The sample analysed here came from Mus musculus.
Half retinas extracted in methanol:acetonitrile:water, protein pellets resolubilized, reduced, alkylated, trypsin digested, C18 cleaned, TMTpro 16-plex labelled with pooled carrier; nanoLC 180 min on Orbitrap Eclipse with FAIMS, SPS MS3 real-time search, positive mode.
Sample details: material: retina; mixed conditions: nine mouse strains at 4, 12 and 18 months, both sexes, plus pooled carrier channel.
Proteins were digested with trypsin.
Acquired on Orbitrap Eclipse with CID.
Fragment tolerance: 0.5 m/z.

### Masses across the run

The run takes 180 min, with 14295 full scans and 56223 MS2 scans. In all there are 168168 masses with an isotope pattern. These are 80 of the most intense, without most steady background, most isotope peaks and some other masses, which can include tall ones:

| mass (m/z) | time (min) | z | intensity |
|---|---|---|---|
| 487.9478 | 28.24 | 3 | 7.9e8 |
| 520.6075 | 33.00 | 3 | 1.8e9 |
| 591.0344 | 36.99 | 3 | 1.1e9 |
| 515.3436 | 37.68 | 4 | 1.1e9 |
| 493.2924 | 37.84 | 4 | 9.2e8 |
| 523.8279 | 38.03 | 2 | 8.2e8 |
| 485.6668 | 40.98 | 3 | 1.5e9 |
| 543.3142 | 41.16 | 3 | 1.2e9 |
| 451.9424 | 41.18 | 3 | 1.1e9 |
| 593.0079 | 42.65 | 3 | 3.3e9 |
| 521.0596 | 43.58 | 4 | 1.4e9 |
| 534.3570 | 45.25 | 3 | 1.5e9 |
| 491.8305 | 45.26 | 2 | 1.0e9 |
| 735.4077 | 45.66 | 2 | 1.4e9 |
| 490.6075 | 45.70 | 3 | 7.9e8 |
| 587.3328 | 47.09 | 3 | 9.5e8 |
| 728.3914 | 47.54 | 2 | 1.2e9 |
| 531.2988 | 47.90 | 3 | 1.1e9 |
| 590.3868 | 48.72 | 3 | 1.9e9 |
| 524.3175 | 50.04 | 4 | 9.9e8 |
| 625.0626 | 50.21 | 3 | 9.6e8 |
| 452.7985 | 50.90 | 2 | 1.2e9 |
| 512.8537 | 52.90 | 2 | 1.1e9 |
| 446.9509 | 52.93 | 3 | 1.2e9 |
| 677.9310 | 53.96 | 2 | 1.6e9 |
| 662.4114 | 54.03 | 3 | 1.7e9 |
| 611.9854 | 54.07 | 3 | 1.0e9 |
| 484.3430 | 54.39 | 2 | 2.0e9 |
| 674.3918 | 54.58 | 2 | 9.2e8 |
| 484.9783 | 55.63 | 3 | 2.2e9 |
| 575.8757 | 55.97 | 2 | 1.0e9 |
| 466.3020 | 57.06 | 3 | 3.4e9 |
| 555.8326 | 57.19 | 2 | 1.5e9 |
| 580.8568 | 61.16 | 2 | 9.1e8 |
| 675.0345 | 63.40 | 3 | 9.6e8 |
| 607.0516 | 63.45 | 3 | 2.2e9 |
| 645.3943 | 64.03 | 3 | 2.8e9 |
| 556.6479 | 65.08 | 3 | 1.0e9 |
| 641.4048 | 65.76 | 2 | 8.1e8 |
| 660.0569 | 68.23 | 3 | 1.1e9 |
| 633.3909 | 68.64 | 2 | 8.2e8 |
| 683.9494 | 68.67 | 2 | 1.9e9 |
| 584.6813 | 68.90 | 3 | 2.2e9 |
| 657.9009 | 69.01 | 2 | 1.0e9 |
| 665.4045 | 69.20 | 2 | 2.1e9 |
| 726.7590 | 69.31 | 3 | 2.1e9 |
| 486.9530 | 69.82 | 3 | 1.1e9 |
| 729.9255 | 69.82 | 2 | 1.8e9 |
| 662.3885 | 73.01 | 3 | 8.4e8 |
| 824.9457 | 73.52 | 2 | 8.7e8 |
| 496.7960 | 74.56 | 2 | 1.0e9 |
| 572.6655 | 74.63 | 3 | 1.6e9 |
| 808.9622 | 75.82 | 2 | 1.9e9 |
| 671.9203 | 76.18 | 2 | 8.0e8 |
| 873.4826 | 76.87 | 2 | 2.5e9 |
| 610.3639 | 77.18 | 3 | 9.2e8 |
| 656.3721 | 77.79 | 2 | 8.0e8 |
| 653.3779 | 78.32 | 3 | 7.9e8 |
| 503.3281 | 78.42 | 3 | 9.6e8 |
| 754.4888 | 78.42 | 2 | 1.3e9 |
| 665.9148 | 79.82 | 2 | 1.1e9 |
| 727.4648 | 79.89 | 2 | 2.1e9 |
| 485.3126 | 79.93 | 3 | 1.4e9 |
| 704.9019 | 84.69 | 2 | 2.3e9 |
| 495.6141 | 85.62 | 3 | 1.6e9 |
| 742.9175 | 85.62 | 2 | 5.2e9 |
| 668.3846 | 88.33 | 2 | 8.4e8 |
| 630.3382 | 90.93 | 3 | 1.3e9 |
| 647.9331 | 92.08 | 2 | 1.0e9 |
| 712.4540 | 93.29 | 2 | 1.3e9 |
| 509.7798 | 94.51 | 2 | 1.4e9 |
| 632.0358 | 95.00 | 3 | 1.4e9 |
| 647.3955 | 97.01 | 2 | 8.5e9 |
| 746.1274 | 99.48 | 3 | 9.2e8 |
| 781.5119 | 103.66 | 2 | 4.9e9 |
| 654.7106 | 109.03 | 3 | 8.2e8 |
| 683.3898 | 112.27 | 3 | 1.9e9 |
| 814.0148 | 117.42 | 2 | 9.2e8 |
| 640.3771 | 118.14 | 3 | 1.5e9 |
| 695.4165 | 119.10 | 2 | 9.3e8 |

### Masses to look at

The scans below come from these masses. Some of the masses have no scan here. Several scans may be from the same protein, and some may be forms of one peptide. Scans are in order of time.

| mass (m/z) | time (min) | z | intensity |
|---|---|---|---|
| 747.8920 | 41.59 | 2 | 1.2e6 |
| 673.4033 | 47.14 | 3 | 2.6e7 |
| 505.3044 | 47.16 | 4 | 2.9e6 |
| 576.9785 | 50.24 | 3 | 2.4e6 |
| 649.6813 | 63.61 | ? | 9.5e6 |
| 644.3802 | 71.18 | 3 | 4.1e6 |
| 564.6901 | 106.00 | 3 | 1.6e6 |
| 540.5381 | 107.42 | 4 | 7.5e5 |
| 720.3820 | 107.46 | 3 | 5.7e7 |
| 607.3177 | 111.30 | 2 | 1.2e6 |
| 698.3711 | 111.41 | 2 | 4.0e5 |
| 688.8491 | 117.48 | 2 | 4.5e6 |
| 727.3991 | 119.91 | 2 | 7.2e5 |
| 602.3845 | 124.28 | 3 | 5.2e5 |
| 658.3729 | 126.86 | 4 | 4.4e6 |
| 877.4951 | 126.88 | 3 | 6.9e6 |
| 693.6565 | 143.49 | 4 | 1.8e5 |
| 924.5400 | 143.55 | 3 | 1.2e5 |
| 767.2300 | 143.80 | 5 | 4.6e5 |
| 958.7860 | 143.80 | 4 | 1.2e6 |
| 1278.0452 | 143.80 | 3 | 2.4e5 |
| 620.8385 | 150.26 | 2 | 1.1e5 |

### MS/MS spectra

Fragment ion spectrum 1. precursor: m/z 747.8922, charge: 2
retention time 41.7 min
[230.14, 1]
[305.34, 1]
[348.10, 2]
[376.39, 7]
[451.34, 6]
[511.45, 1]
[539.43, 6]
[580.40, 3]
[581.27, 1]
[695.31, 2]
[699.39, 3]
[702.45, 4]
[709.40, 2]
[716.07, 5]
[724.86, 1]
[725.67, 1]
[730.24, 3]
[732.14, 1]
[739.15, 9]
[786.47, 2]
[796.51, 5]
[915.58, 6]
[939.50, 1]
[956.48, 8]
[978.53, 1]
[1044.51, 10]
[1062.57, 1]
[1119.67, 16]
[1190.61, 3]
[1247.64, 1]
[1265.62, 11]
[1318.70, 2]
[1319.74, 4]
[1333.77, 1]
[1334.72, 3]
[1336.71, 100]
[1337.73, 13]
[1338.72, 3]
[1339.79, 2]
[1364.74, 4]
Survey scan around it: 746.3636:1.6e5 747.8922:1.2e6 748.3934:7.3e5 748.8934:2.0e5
Explained peaks:
451.34  y1
580.40  y2
709.40  y3
796.51  y4
956.48  y5
1119.67  y6
376.39  b1
539.43  b2
699.39  b3
786.47  b4
915.58  b5
1044.51  b6
739.15  parent-18(2+)
581.27  y2 iso1
Sequence: (tmtpro)-AYC(cam)SEEK(tmtpro)
Estimated confidence: confident
Protein: Microtubule-associated protein 1B (Map1b, P14873)

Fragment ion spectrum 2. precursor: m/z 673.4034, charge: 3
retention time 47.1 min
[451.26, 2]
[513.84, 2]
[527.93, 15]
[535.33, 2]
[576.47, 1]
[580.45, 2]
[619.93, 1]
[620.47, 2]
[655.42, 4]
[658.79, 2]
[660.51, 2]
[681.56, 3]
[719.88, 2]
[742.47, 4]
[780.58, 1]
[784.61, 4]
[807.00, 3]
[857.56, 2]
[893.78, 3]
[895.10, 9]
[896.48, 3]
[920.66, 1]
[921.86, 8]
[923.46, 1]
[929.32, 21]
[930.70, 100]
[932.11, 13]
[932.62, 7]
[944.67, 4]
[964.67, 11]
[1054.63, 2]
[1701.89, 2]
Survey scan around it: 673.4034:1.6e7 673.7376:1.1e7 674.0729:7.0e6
Explained peaks:
451.26  y1
580.45  y2
681.56  y3
780.58  y4
964.67  y6
742.47  y8(2+)
807.00  y9(2+)
535.33  b2
1054.63  b4
527.93  b4(2+)
784.61  b9(2+)
Sequence: (tmtpro)-TESK(tmtpro)PSVTEK(tmtpro)
Estimated confidence: confident
Protein: Microtubule-associated protein 1B (Map1b, P14873)

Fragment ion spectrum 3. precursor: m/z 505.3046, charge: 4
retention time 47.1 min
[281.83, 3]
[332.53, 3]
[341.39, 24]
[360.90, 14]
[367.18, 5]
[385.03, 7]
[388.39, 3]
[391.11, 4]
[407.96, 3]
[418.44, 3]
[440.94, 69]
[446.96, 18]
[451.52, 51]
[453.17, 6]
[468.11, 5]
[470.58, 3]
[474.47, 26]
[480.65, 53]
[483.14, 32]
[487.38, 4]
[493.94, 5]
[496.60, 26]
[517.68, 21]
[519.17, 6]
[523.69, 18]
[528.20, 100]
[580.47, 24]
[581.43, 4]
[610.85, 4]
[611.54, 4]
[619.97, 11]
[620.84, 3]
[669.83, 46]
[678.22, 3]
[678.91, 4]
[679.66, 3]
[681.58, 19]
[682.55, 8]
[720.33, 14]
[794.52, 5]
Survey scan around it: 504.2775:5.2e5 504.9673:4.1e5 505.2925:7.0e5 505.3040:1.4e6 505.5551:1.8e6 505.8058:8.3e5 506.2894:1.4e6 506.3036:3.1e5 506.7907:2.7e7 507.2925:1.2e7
Same neutral mass as scan 2, in a different charge state and at about the same time. Shared peaks include that scan's b4(2+), y1, y2 and y3.
Explained peaks:
451.52  y1
580.47  y2
681.58  y3
341.39  y3(2+)
483.14  y6(2+)
528.20  b4(2+)
619.97  b6(2+)
669.83  b7(2+)
720.33  b8(2+)
581.43  y2 iso1
682.55  y3 iso1
Sequence: (tmtpro)-TESK(tmtpro)PSVTEK(tmtpro)
Estimated confidence: confident
Protein: Microtubule-associated protein 1B (Map1b, P14873)

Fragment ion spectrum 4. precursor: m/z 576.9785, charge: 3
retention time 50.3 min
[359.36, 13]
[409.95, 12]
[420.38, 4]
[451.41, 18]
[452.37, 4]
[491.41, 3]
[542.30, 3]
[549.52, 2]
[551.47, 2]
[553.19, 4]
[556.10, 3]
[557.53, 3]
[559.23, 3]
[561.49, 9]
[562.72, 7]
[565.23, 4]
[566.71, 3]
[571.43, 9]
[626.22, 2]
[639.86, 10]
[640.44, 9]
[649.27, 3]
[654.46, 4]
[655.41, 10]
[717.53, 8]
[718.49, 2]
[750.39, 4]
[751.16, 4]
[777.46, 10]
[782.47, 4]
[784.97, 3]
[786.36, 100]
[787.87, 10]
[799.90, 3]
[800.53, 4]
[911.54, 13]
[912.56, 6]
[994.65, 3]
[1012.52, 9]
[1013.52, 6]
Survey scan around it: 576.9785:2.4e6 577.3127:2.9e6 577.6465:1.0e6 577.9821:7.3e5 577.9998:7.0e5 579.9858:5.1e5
Explained peaks:
451.41  y1
717.53  y3
409.95  y4(2+)
491.41  b1
654.46  b2
782.47  b3
911.54  b4
1012.52  b5
639.86  b7(2+)
800.53  y4-18
359.36  y3(2+) or y6(3+)
571.43  parent-18(3+)
452.37  y1 iso1
718.49  y3 iso1
912.56  b4 iso1
1013.52  b5 iso1
Sequence: (tmtpro)-WYQETHEK(tmtpro)
Estimated confidence: confident
Protein: Microtubule-associated protein 1B (Map1b, P14873)

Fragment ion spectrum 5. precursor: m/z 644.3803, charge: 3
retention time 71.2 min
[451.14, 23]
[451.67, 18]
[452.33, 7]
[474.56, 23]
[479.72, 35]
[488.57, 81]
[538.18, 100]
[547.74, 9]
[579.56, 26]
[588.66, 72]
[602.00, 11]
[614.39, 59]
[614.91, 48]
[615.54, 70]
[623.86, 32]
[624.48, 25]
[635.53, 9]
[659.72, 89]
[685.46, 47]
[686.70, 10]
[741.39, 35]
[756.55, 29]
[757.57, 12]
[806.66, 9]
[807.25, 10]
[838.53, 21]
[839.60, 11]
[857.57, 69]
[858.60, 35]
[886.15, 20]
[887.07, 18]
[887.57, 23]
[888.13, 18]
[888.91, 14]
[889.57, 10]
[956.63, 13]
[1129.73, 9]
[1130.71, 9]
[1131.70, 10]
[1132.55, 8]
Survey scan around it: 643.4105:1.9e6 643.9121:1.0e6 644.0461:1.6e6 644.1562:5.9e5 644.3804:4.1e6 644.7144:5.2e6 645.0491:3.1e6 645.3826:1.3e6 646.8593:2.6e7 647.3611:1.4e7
Explained peaks:
614.39  y2
685.46  y3
756.55  y4
857.57  y5
956.63  y6
547.74  y7(2+)
838.53  b5
488.57  b6(2+)
538.18  b7(2+)
588.66  b8(2+)
623.86  b9(2+)
659.72  b10(2+)
741.39  b11(2+)
579.56  b8-18(2+)
614.91  b9-18(2+)
757.57  y4 iso1
839.60  b5 iso1
858.60  y5 iso1
Sequence: (tmtpro)-GLIYSHVTAAYK(tmtpro)
Estimated confidence: confident
Protein: Cytoglobin (Cygb, Q9CX80)

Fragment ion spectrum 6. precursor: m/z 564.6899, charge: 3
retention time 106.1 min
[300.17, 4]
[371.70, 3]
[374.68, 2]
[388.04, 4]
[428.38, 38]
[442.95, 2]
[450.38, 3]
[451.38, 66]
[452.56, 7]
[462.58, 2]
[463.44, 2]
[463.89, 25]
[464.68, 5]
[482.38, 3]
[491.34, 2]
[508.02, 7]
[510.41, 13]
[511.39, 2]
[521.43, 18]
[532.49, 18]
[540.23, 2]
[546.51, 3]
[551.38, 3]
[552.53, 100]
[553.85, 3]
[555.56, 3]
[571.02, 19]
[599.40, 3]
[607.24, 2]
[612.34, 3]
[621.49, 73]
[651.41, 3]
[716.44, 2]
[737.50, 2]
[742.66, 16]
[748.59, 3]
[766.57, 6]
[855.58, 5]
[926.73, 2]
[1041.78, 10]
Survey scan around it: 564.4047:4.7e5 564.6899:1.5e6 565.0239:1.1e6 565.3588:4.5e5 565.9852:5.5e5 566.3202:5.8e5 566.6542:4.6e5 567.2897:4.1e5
Explained peaks:
451.38  y1
552.53  y2
651.41  y3
766.57  y4
742.66  b4
855.58  b5
428.38  b5(2+)
926.73  b6
463.89  b6(2+)
1041.78  b7
521.43  b7(2+)
571.02  b8(2+)
621.49  b9(2+)
748.59  y4-18
532.49  b2 or y7(2+)
452.56  y1 iso1
Sequence: (tmtpro)-NIPLLADVTK(tmtpro)
Estimated confidence: confident
Protein: Peroxiredoxin-2 (Prdx2, Q61171)

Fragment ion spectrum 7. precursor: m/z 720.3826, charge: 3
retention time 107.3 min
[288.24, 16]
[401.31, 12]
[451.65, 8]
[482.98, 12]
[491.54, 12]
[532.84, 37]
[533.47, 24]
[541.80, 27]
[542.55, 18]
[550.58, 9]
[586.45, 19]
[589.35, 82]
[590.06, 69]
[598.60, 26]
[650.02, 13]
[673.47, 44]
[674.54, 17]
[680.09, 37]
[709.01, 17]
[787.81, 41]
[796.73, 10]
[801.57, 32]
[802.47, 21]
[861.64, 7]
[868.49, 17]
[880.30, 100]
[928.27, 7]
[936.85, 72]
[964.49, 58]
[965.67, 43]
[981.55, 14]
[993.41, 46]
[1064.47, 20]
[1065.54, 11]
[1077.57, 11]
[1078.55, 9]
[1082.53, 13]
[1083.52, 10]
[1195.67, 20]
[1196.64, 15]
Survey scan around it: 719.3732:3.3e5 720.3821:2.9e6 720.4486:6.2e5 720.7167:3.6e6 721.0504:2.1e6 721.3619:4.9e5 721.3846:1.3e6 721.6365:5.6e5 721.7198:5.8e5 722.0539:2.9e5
Explained peaks:
288.24  y2
401.31  y3
586.45  y5
673.47  y6
801.57  y7
964.49  y8
482.98  y8(2+)
1077.57  y9
590.06  y10(2+)
868.49  b5
981.55  b6
491.54  b6(2+)
1082.53  b7
541.80  b7(2+)
1195.67  b8
598.60  b8(2+)
680.09  b9(2+)
787.81  b11(2+)
880.30  b13(2+)
936.85  b14(2+)
993.41  b15(2+)
928.27  b14-17(2+)
674.54  y6 iso1
802.47  y7 iso1
965.67  y8 iso1
1078.55  y9 iso1
1083.52  b7 iso1
1196.64  b8 iso1
Sequence: (tmtpro)-FEDGDLTLYQSNAILR
Estimated confidence: confident
Protein: Glutathione S-transferase P 1 (Gstp1, P19157) (or a close relative)

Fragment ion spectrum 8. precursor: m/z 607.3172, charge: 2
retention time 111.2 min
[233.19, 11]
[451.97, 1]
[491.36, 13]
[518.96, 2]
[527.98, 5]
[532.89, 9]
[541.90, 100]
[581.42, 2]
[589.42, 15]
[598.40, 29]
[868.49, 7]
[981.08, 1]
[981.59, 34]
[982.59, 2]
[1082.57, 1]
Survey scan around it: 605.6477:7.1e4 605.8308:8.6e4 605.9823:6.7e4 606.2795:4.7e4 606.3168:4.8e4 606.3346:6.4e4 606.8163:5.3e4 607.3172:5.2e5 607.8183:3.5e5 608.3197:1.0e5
Relative to scan 7, this peptide measures about 945.51 Da lighter. Shared peaks include that scan's b5, b6 and b7.
Explained peaks:
233.19  y2
581.42  b2
868.49  b5
981.59  b6
1082.57  b7
598.40  parent-18(2+)
982.59  b6 iso1
Sequence: (tmtpro)-FEDGDLTL
Estimated confidence: confident
Protein: Glutathione S-transferase P 1 (Gstp1, P19157) (or a close relative)

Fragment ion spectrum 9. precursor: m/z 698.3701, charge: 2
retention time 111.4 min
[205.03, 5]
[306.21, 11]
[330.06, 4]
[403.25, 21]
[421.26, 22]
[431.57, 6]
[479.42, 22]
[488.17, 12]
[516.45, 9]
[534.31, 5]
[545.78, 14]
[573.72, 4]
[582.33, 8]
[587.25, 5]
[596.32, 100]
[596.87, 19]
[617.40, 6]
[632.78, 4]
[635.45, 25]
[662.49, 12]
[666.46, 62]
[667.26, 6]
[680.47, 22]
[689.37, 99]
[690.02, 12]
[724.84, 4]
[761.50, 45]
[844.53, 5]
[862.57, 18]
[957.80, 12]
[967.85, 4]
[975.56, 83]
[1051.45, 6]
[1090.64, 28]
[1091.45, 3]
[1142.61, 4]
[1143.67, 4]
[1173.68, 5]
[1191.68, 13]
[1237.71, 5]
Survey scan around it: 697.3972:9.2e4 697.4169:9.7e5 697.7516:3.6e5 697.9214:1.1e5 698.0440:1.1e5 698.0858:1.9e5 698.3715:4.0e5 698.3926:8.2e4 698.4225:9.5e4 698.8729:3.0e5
Explained peaks:
205.03  y1
306.21  y2
421.26  y3
534.31  y4
635.45  y5
662.49  b3
761.50  b4
862.57  b5
975.56  b6
1090.64  b7
1191.68  b8
403.25  y3-18
617.40  y5-18
844.53  b5-18
1173.68  b8-18
689.37  parent-18(2+)
1091.45  b7 iso1
Sequence: (tmtpro)-EEVVTIDTW
Estimated confidence: confident
Protein: Glutathione S-transferase P 1 (Gstp1, P19157) (or a close relative)

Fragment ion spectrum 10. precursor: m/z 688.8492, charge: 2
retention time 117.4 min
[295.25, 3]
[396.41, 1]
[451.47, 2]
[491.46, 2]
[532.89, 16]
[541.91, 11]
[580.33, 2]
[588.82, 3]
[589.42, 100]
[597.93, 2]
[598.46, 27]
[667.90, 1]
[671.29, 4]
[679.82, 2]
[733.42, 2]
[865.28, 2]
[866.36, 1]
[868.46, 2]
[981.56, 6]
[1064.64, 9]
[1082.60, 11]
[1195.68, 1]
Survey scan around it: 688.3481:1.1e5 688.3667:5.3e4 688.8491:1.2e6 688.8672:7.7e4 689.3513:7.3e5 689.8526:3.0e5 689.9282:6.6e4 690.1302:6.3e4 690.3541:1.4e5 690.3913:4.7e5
Compared with scan 8, this peptide measures about 163.06 Da heavier. Recurring here: that scan's b5, b6 and b7.
Explained peaks:
295.25  y2
868.46  b5
981.56  b6
1082.60  b7
1195.68  b8
1064.64  b7-18
679.82  parent-18(2+)
Sequence: (tmtpro)-FEDGDLTLY
Estimated confidence: fairly confident
Protein: Glutathione S-transferase P 1 (Gstp1, P19157) (or a close relative)

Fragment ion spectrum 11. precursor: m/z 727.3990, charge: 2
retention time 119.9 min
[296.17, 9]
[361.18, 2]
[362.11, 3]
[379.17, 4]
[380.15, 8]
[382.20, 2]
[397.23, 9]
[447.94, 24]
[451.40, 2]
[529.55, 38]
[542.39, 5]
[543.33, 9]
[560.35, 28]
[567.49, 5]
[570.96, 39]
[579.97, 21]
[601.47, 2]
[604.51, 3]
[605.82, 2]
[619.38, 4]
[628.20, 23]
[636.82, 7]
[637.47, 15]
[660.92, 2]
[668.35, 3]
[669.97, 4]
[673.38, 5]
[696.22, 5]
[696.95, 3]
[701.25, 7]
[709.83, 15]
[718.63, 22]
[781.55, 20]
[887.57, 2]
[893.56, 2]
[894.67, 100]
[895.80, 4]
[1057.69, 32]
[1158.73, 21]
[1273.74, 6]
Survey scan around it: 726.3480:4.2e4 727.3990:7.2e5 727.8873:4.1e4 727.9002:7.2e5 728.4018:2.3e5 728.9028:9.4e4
Explained peaks:
296.17  y2
397.23  y3
560.35  y4
673.38  y5
887.57  y7
567.49  b2
668.35  b3
781.55  b4
894.67  b5
1057.69  b6
1158.73  b7
379.17  y3-18
380.15  y3-17
542.39  y4-18
543.33  y4-17
718.63  parent-18(2+)
895.80  b5 iso1
Sequence: (tmtpro)-YVTLIYTNY
Estimated confidence: confident
Protein: Glutathione S-transferase P 1 (Gstp1, P19157)

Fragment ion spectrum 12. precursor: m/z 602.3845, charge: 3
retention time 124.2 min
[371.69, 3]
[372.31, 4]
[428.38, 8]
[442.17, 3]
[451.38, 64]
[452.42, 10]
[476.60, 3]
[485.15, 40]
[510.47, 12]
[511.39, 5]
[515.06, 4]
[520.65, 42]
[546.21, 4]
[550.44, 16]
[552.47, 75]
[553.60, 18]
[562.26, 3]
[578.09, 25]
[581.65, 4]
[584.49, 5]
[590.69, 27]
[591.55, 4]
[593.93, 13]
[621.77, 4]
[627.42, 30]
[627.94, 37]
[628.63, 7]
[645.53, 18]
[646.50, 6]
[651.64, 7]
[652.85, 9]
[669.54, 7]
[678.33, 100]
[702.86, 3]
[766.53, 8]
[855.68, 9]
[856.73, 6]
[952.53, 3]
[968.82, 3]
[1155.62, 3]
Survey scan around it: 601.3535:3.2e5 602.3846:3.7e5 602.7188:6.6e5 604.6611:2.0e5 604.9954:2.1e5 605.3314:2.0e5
Against scan 6, this peptide measures about 113.08 Da heavier. Shared peaks include scan 6's y1, y2, y3 and y4. Moved by the same mass, divided by the ion's charge: scan 6's b4 to 855.68 (b5 here), b5 to 968.82 (b6 here), b5(2+) to 485.15 (b6(2+) here), b6(2+) to 520.65 (b7(2+) here), b7(2+) to 578.09 (b8(2+) here).
Explained peaks:
451.38  y1
552.47  y2
651.64  y3
766.53  y4
645.53  b3
855.68  b5
428.38  b5(2+)
968.82  b6
485.15  b6(2+)
520.65  b7(2+)
578.09  b8(2+)
678.33  b10(2+)
627.42  b9(2+) or b3-18
452.42  y1 iso1
553.60  y2 iso1
646.50  b3 iso1
856.73  b5 iso1
Sequence: (tmtpro)-LNIPLLADVTK(tmtpro)
Estimated confidence: confident
Protein: Peroxiredoxin-2 (Prdx2, Q61171)

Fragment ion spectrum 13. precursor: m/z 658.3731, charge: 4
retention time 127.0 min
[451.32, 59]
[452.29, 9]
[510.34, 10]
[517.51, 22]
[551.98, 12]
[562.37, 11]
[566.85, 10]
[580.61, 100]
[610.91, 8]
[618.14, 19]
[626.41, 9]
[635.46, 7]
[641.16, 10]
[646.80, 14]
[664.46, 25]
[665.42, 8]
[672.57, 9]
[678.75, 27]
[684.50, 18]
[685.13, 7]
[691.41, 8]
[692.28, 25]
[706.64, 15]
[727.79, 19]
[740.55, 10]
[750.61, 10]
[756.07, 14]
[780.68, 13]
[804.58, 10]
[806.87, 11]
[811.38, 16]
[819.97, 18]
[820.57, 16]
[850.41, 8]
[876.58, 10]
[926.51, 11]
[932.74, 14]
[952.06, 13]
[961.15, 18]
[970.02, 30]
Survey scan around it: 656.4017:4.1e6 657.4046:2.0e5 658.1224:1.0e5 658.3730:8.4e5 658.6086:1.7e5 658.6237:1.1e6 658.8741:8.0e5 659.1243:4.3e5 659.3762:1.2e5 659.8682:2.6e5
Explained peaks:
451.32  y1
580.61  y2
750.61  y4
692.28  y9(2+)
756.07  y10(2+)
806.87  y11(2+)
850.41  y12(2+)
517.51  b2
664.46  b3
932.74  b6
706.64  b10(2+)
819.97  b12(2+)
876.58  b13(2+)
452.29  y1 iso1
665.42  b3 iso1
Sequence: (tmtpro)-VLFPGNSTQYNILEGLEK(tmtpro)
Estimated confidence: confident
Protein: Microtubule-associated protein 1B (Map1b, P14873)

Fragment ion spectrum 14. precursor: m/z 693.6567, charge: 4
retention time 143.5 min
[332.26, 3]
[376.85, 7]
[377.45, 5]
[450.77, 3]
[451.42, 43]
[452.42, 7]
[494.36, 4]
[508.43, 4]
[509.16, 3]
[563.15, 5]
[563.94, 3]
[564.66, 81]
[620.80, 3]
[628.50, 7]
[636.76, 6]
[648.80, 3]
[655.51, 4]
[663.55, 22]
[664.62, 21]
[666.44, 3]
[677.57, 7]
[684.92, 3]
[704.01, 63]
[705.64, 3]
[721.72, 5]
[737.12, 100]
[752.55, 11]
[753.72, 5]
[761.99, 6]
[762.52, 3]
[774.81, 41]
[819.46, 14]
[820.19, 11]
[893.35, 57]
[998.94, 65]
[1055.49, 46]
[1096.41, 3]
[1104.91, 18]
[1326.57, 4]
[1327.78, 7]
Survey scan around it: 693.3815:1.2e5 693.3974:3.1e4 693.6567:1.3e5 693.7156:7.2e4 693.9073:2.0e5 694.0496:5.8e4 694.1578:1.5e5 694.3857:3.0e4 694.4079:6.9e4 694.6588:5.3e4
Explained peaks:
451.42  y1
564.66  y2
663.55  y3
721.72  b4
705.64  b10(2+)
761.99  b11(2+)
819.46  b12(2+)
893.35  b13(2+)
998.94  b15(2+)
1055.49  b16(2+)
1104.91  b17(2+)
452.42  y1 iso1
Sequence: (tmtpro)-GMLDPLEVHLLDFPNIVIK(tmtpro)
Estimated confidence: confident
Protein: Pre-mRNA-processing-splicing factor 8 (Prpf8, Q99PV0)

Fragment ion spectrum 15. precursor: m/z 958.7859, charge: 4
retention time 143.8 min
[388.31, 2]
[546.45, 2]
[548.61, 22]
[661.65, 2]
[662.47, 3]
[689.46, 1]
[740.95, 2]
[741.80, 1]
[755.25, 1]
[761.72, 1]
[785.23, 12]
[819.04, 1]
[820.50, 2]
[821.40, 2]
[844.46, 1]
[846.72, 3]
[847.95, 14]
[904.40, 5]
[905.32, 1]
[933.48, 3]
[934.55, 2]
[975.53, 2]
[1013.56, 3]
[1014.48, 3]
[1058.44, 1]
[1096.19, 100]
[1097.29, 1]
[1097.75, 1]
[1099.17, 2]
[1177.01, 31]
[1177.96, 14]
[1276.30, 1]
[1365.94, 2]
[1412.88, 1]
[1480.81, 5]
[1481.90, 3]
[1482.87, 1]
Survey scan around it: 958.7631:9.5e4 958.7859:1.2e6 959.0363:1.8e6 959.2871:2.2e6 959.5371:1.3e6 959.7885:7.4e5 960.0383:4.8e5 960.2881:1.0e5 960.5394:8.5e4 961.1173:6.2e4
Explained peaks:
548.61  y2
846.72  y5
740.95  y10(2+)
1013.56  y12(2+)
662.47  b3
904.40  b13(2+)
1177.01  b15(2+)
Sequence: (tmtpro)-EEVVTIDTWMQGLLK(tmtpro)PTC(cam)LYGQLPK(tmtpro)
Estimated confidence: fairly confident
Protein: Glutathione S-transferase P 1 (Gstp1, P19157) (or a close relative)

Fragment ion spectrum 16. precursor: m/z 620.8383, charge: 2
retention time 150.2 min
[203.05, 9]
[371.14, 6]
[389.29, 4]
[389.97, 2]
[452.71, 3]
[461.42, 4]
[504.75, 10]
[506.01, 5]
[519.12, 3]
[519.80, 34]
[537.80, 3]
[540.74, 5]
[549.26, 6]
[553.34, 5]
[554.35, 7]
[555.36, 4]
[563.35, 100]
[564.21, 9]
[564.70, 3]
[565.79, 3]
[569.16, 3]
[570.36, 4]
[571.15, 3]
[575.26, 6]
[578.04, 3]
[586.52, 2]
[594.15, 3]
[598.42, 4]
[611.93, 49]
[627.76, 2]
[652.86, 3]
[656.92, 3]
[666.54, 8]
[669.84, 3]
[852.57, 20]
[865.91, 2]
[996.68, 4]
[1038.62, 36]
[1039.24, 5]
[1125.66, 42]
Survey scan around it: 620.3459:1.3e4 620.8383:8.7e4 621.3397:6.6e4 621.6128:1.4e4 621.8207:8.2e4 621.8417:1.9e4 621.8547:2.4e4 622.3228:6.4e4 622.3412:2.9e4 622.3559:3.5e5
Explained peaks:
203.05  y2
389.29  y3
575.26  y4
553.34  b2
666.54  b3
852.57  b4
1038.62  b5
1125.66  b6
371.14  y3-18
611.93  parent-18(2+)
Sequence: (tmtpro)-FTLWWSP
Estimated confidence: confident
Protein: Pre-mRNA-processing-splicing factor 8 (Prpf8, Q99PV0)

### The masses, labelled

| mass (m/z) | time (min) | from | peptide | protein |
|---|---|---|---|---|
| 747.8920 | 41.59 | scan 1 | (tmtpro)-AYC(cam)SEEK(tmtpro) | Map1b |
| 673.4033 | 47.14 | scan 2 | (tmtpro)-TESK(tmtpro)PSVTEK(tmtpro) | Map1b |
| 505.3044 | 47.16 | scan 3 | (tmtpro)-TESK(tmtpro)PSVTEK(tmtpro) | Map1b |
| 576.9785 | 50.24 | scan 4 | (tmtpro)-WYQETHEK(tmtpro) | Map1b |
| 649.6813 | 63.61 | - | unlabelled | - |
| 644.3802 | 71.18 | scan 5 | (tmtpro)-GLIYSHVTAAYK(tmtpro) | Cygb |
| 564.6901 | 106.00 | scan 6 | (tmtpro)-NIPLLADVTK(tmtpro) | Prdx2 |
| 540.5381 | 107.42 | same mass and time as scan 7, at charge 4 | (tmtpro)-FEDGDLTLYQSNAILR | Gstp1 (or a close relative) |
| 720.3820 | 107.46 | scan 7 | (tmtpro)-FEDGDLTLYQSNAILR | Gstp1 (or a close relative) |
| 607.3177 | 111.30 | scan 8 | (tmtpro)-FEDGDLTL | Gstp1 (or a close relative) |
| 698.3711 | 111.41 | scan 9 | (tmtpro)-EEVVTIDTW | Gstp1 (or a close relative) |
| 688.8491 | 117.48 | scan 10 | (tmtpro)-FEDGDLTLY | Gstp1 (or a close relative) |
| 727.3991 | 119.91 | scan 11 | (tmtpro)-YVTLIYTNY | Gstp1 |
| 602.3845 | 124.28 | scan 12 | (tmtpro)-LNIPLLADVTK(tmtpro) | Prdx2 |
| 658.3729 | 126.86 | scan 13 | (tmtpro)-VLFPGNSTQYNILEGLEK(tmtpro) | Map1b |
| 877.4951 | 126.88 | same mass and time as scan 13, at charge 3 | (tmtpro)-VLFPGNSTQYNILEGLEK(tmtpro) | Map1b |
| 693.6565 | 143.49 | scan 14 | (tmtpro)-GMLDPLEVHLLDFPNIVIK(tmtpro) | Prpf8 |
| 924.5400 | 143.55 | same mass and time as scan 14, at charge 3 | (tmtpro)-GMLDPLEVHLLDFPNIVIK(tmtpro) | Prpf8 |
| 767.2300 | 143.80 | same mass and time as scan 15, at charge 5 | (tmtpro)-EEVVTIDTWMQGLLK(tmtpro)PTC(cam)LYGQLPK(tmtpro) | Gstp1 (or a close relative) |
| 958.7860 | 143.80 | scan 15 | (tmtpro)-EEVVTIDTWMQGLLK(tmtpro)PTC(cam)LYGQLPK(tmtpro) | Gstp1 (or a close relative) |
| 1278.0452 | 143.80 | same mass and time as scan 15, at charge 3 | (tmtpro)-EEVVTIDTWMQGLLK(tmtpro)PTC(cam)LYGQLPK(tmtpro) | Gstp1 (or a close relative) |
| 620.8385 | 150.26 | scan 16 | (tmtpro)-FTLWWSP | Prpf8 |

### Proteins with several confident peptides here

- Scans 1, 2, 3, 4 and 13: 4 peptides of Microtubule-associated protein 1B (Map1b, P14873). These scans cover residues 487-504, 596-605, 1222-1228 and 2428-2435 of its 2464 residues.
- Scans 6 and 12: 2 peptides of Peroxiredoxin-2 (Prdx2, Q61171). These scans cover residues 99-109 of its 198 residues.
- Scans 7, 8, 9, 10, 11 and 15: 6 peptides of Glutathione S-transferase P 1 (Gstp1, P19157). These scans cover residues 31-71 and 104-112 of its 210 residues. 5 of the peptides could also come from a close relative.
- Scans 14 and 16: 2 peptides of Pre-mRNA-processing-splicing factor 8 (Prpf8, Q99PV0). These scans cover residues 1534-1540 and 1867-1885 of its 2335 residues.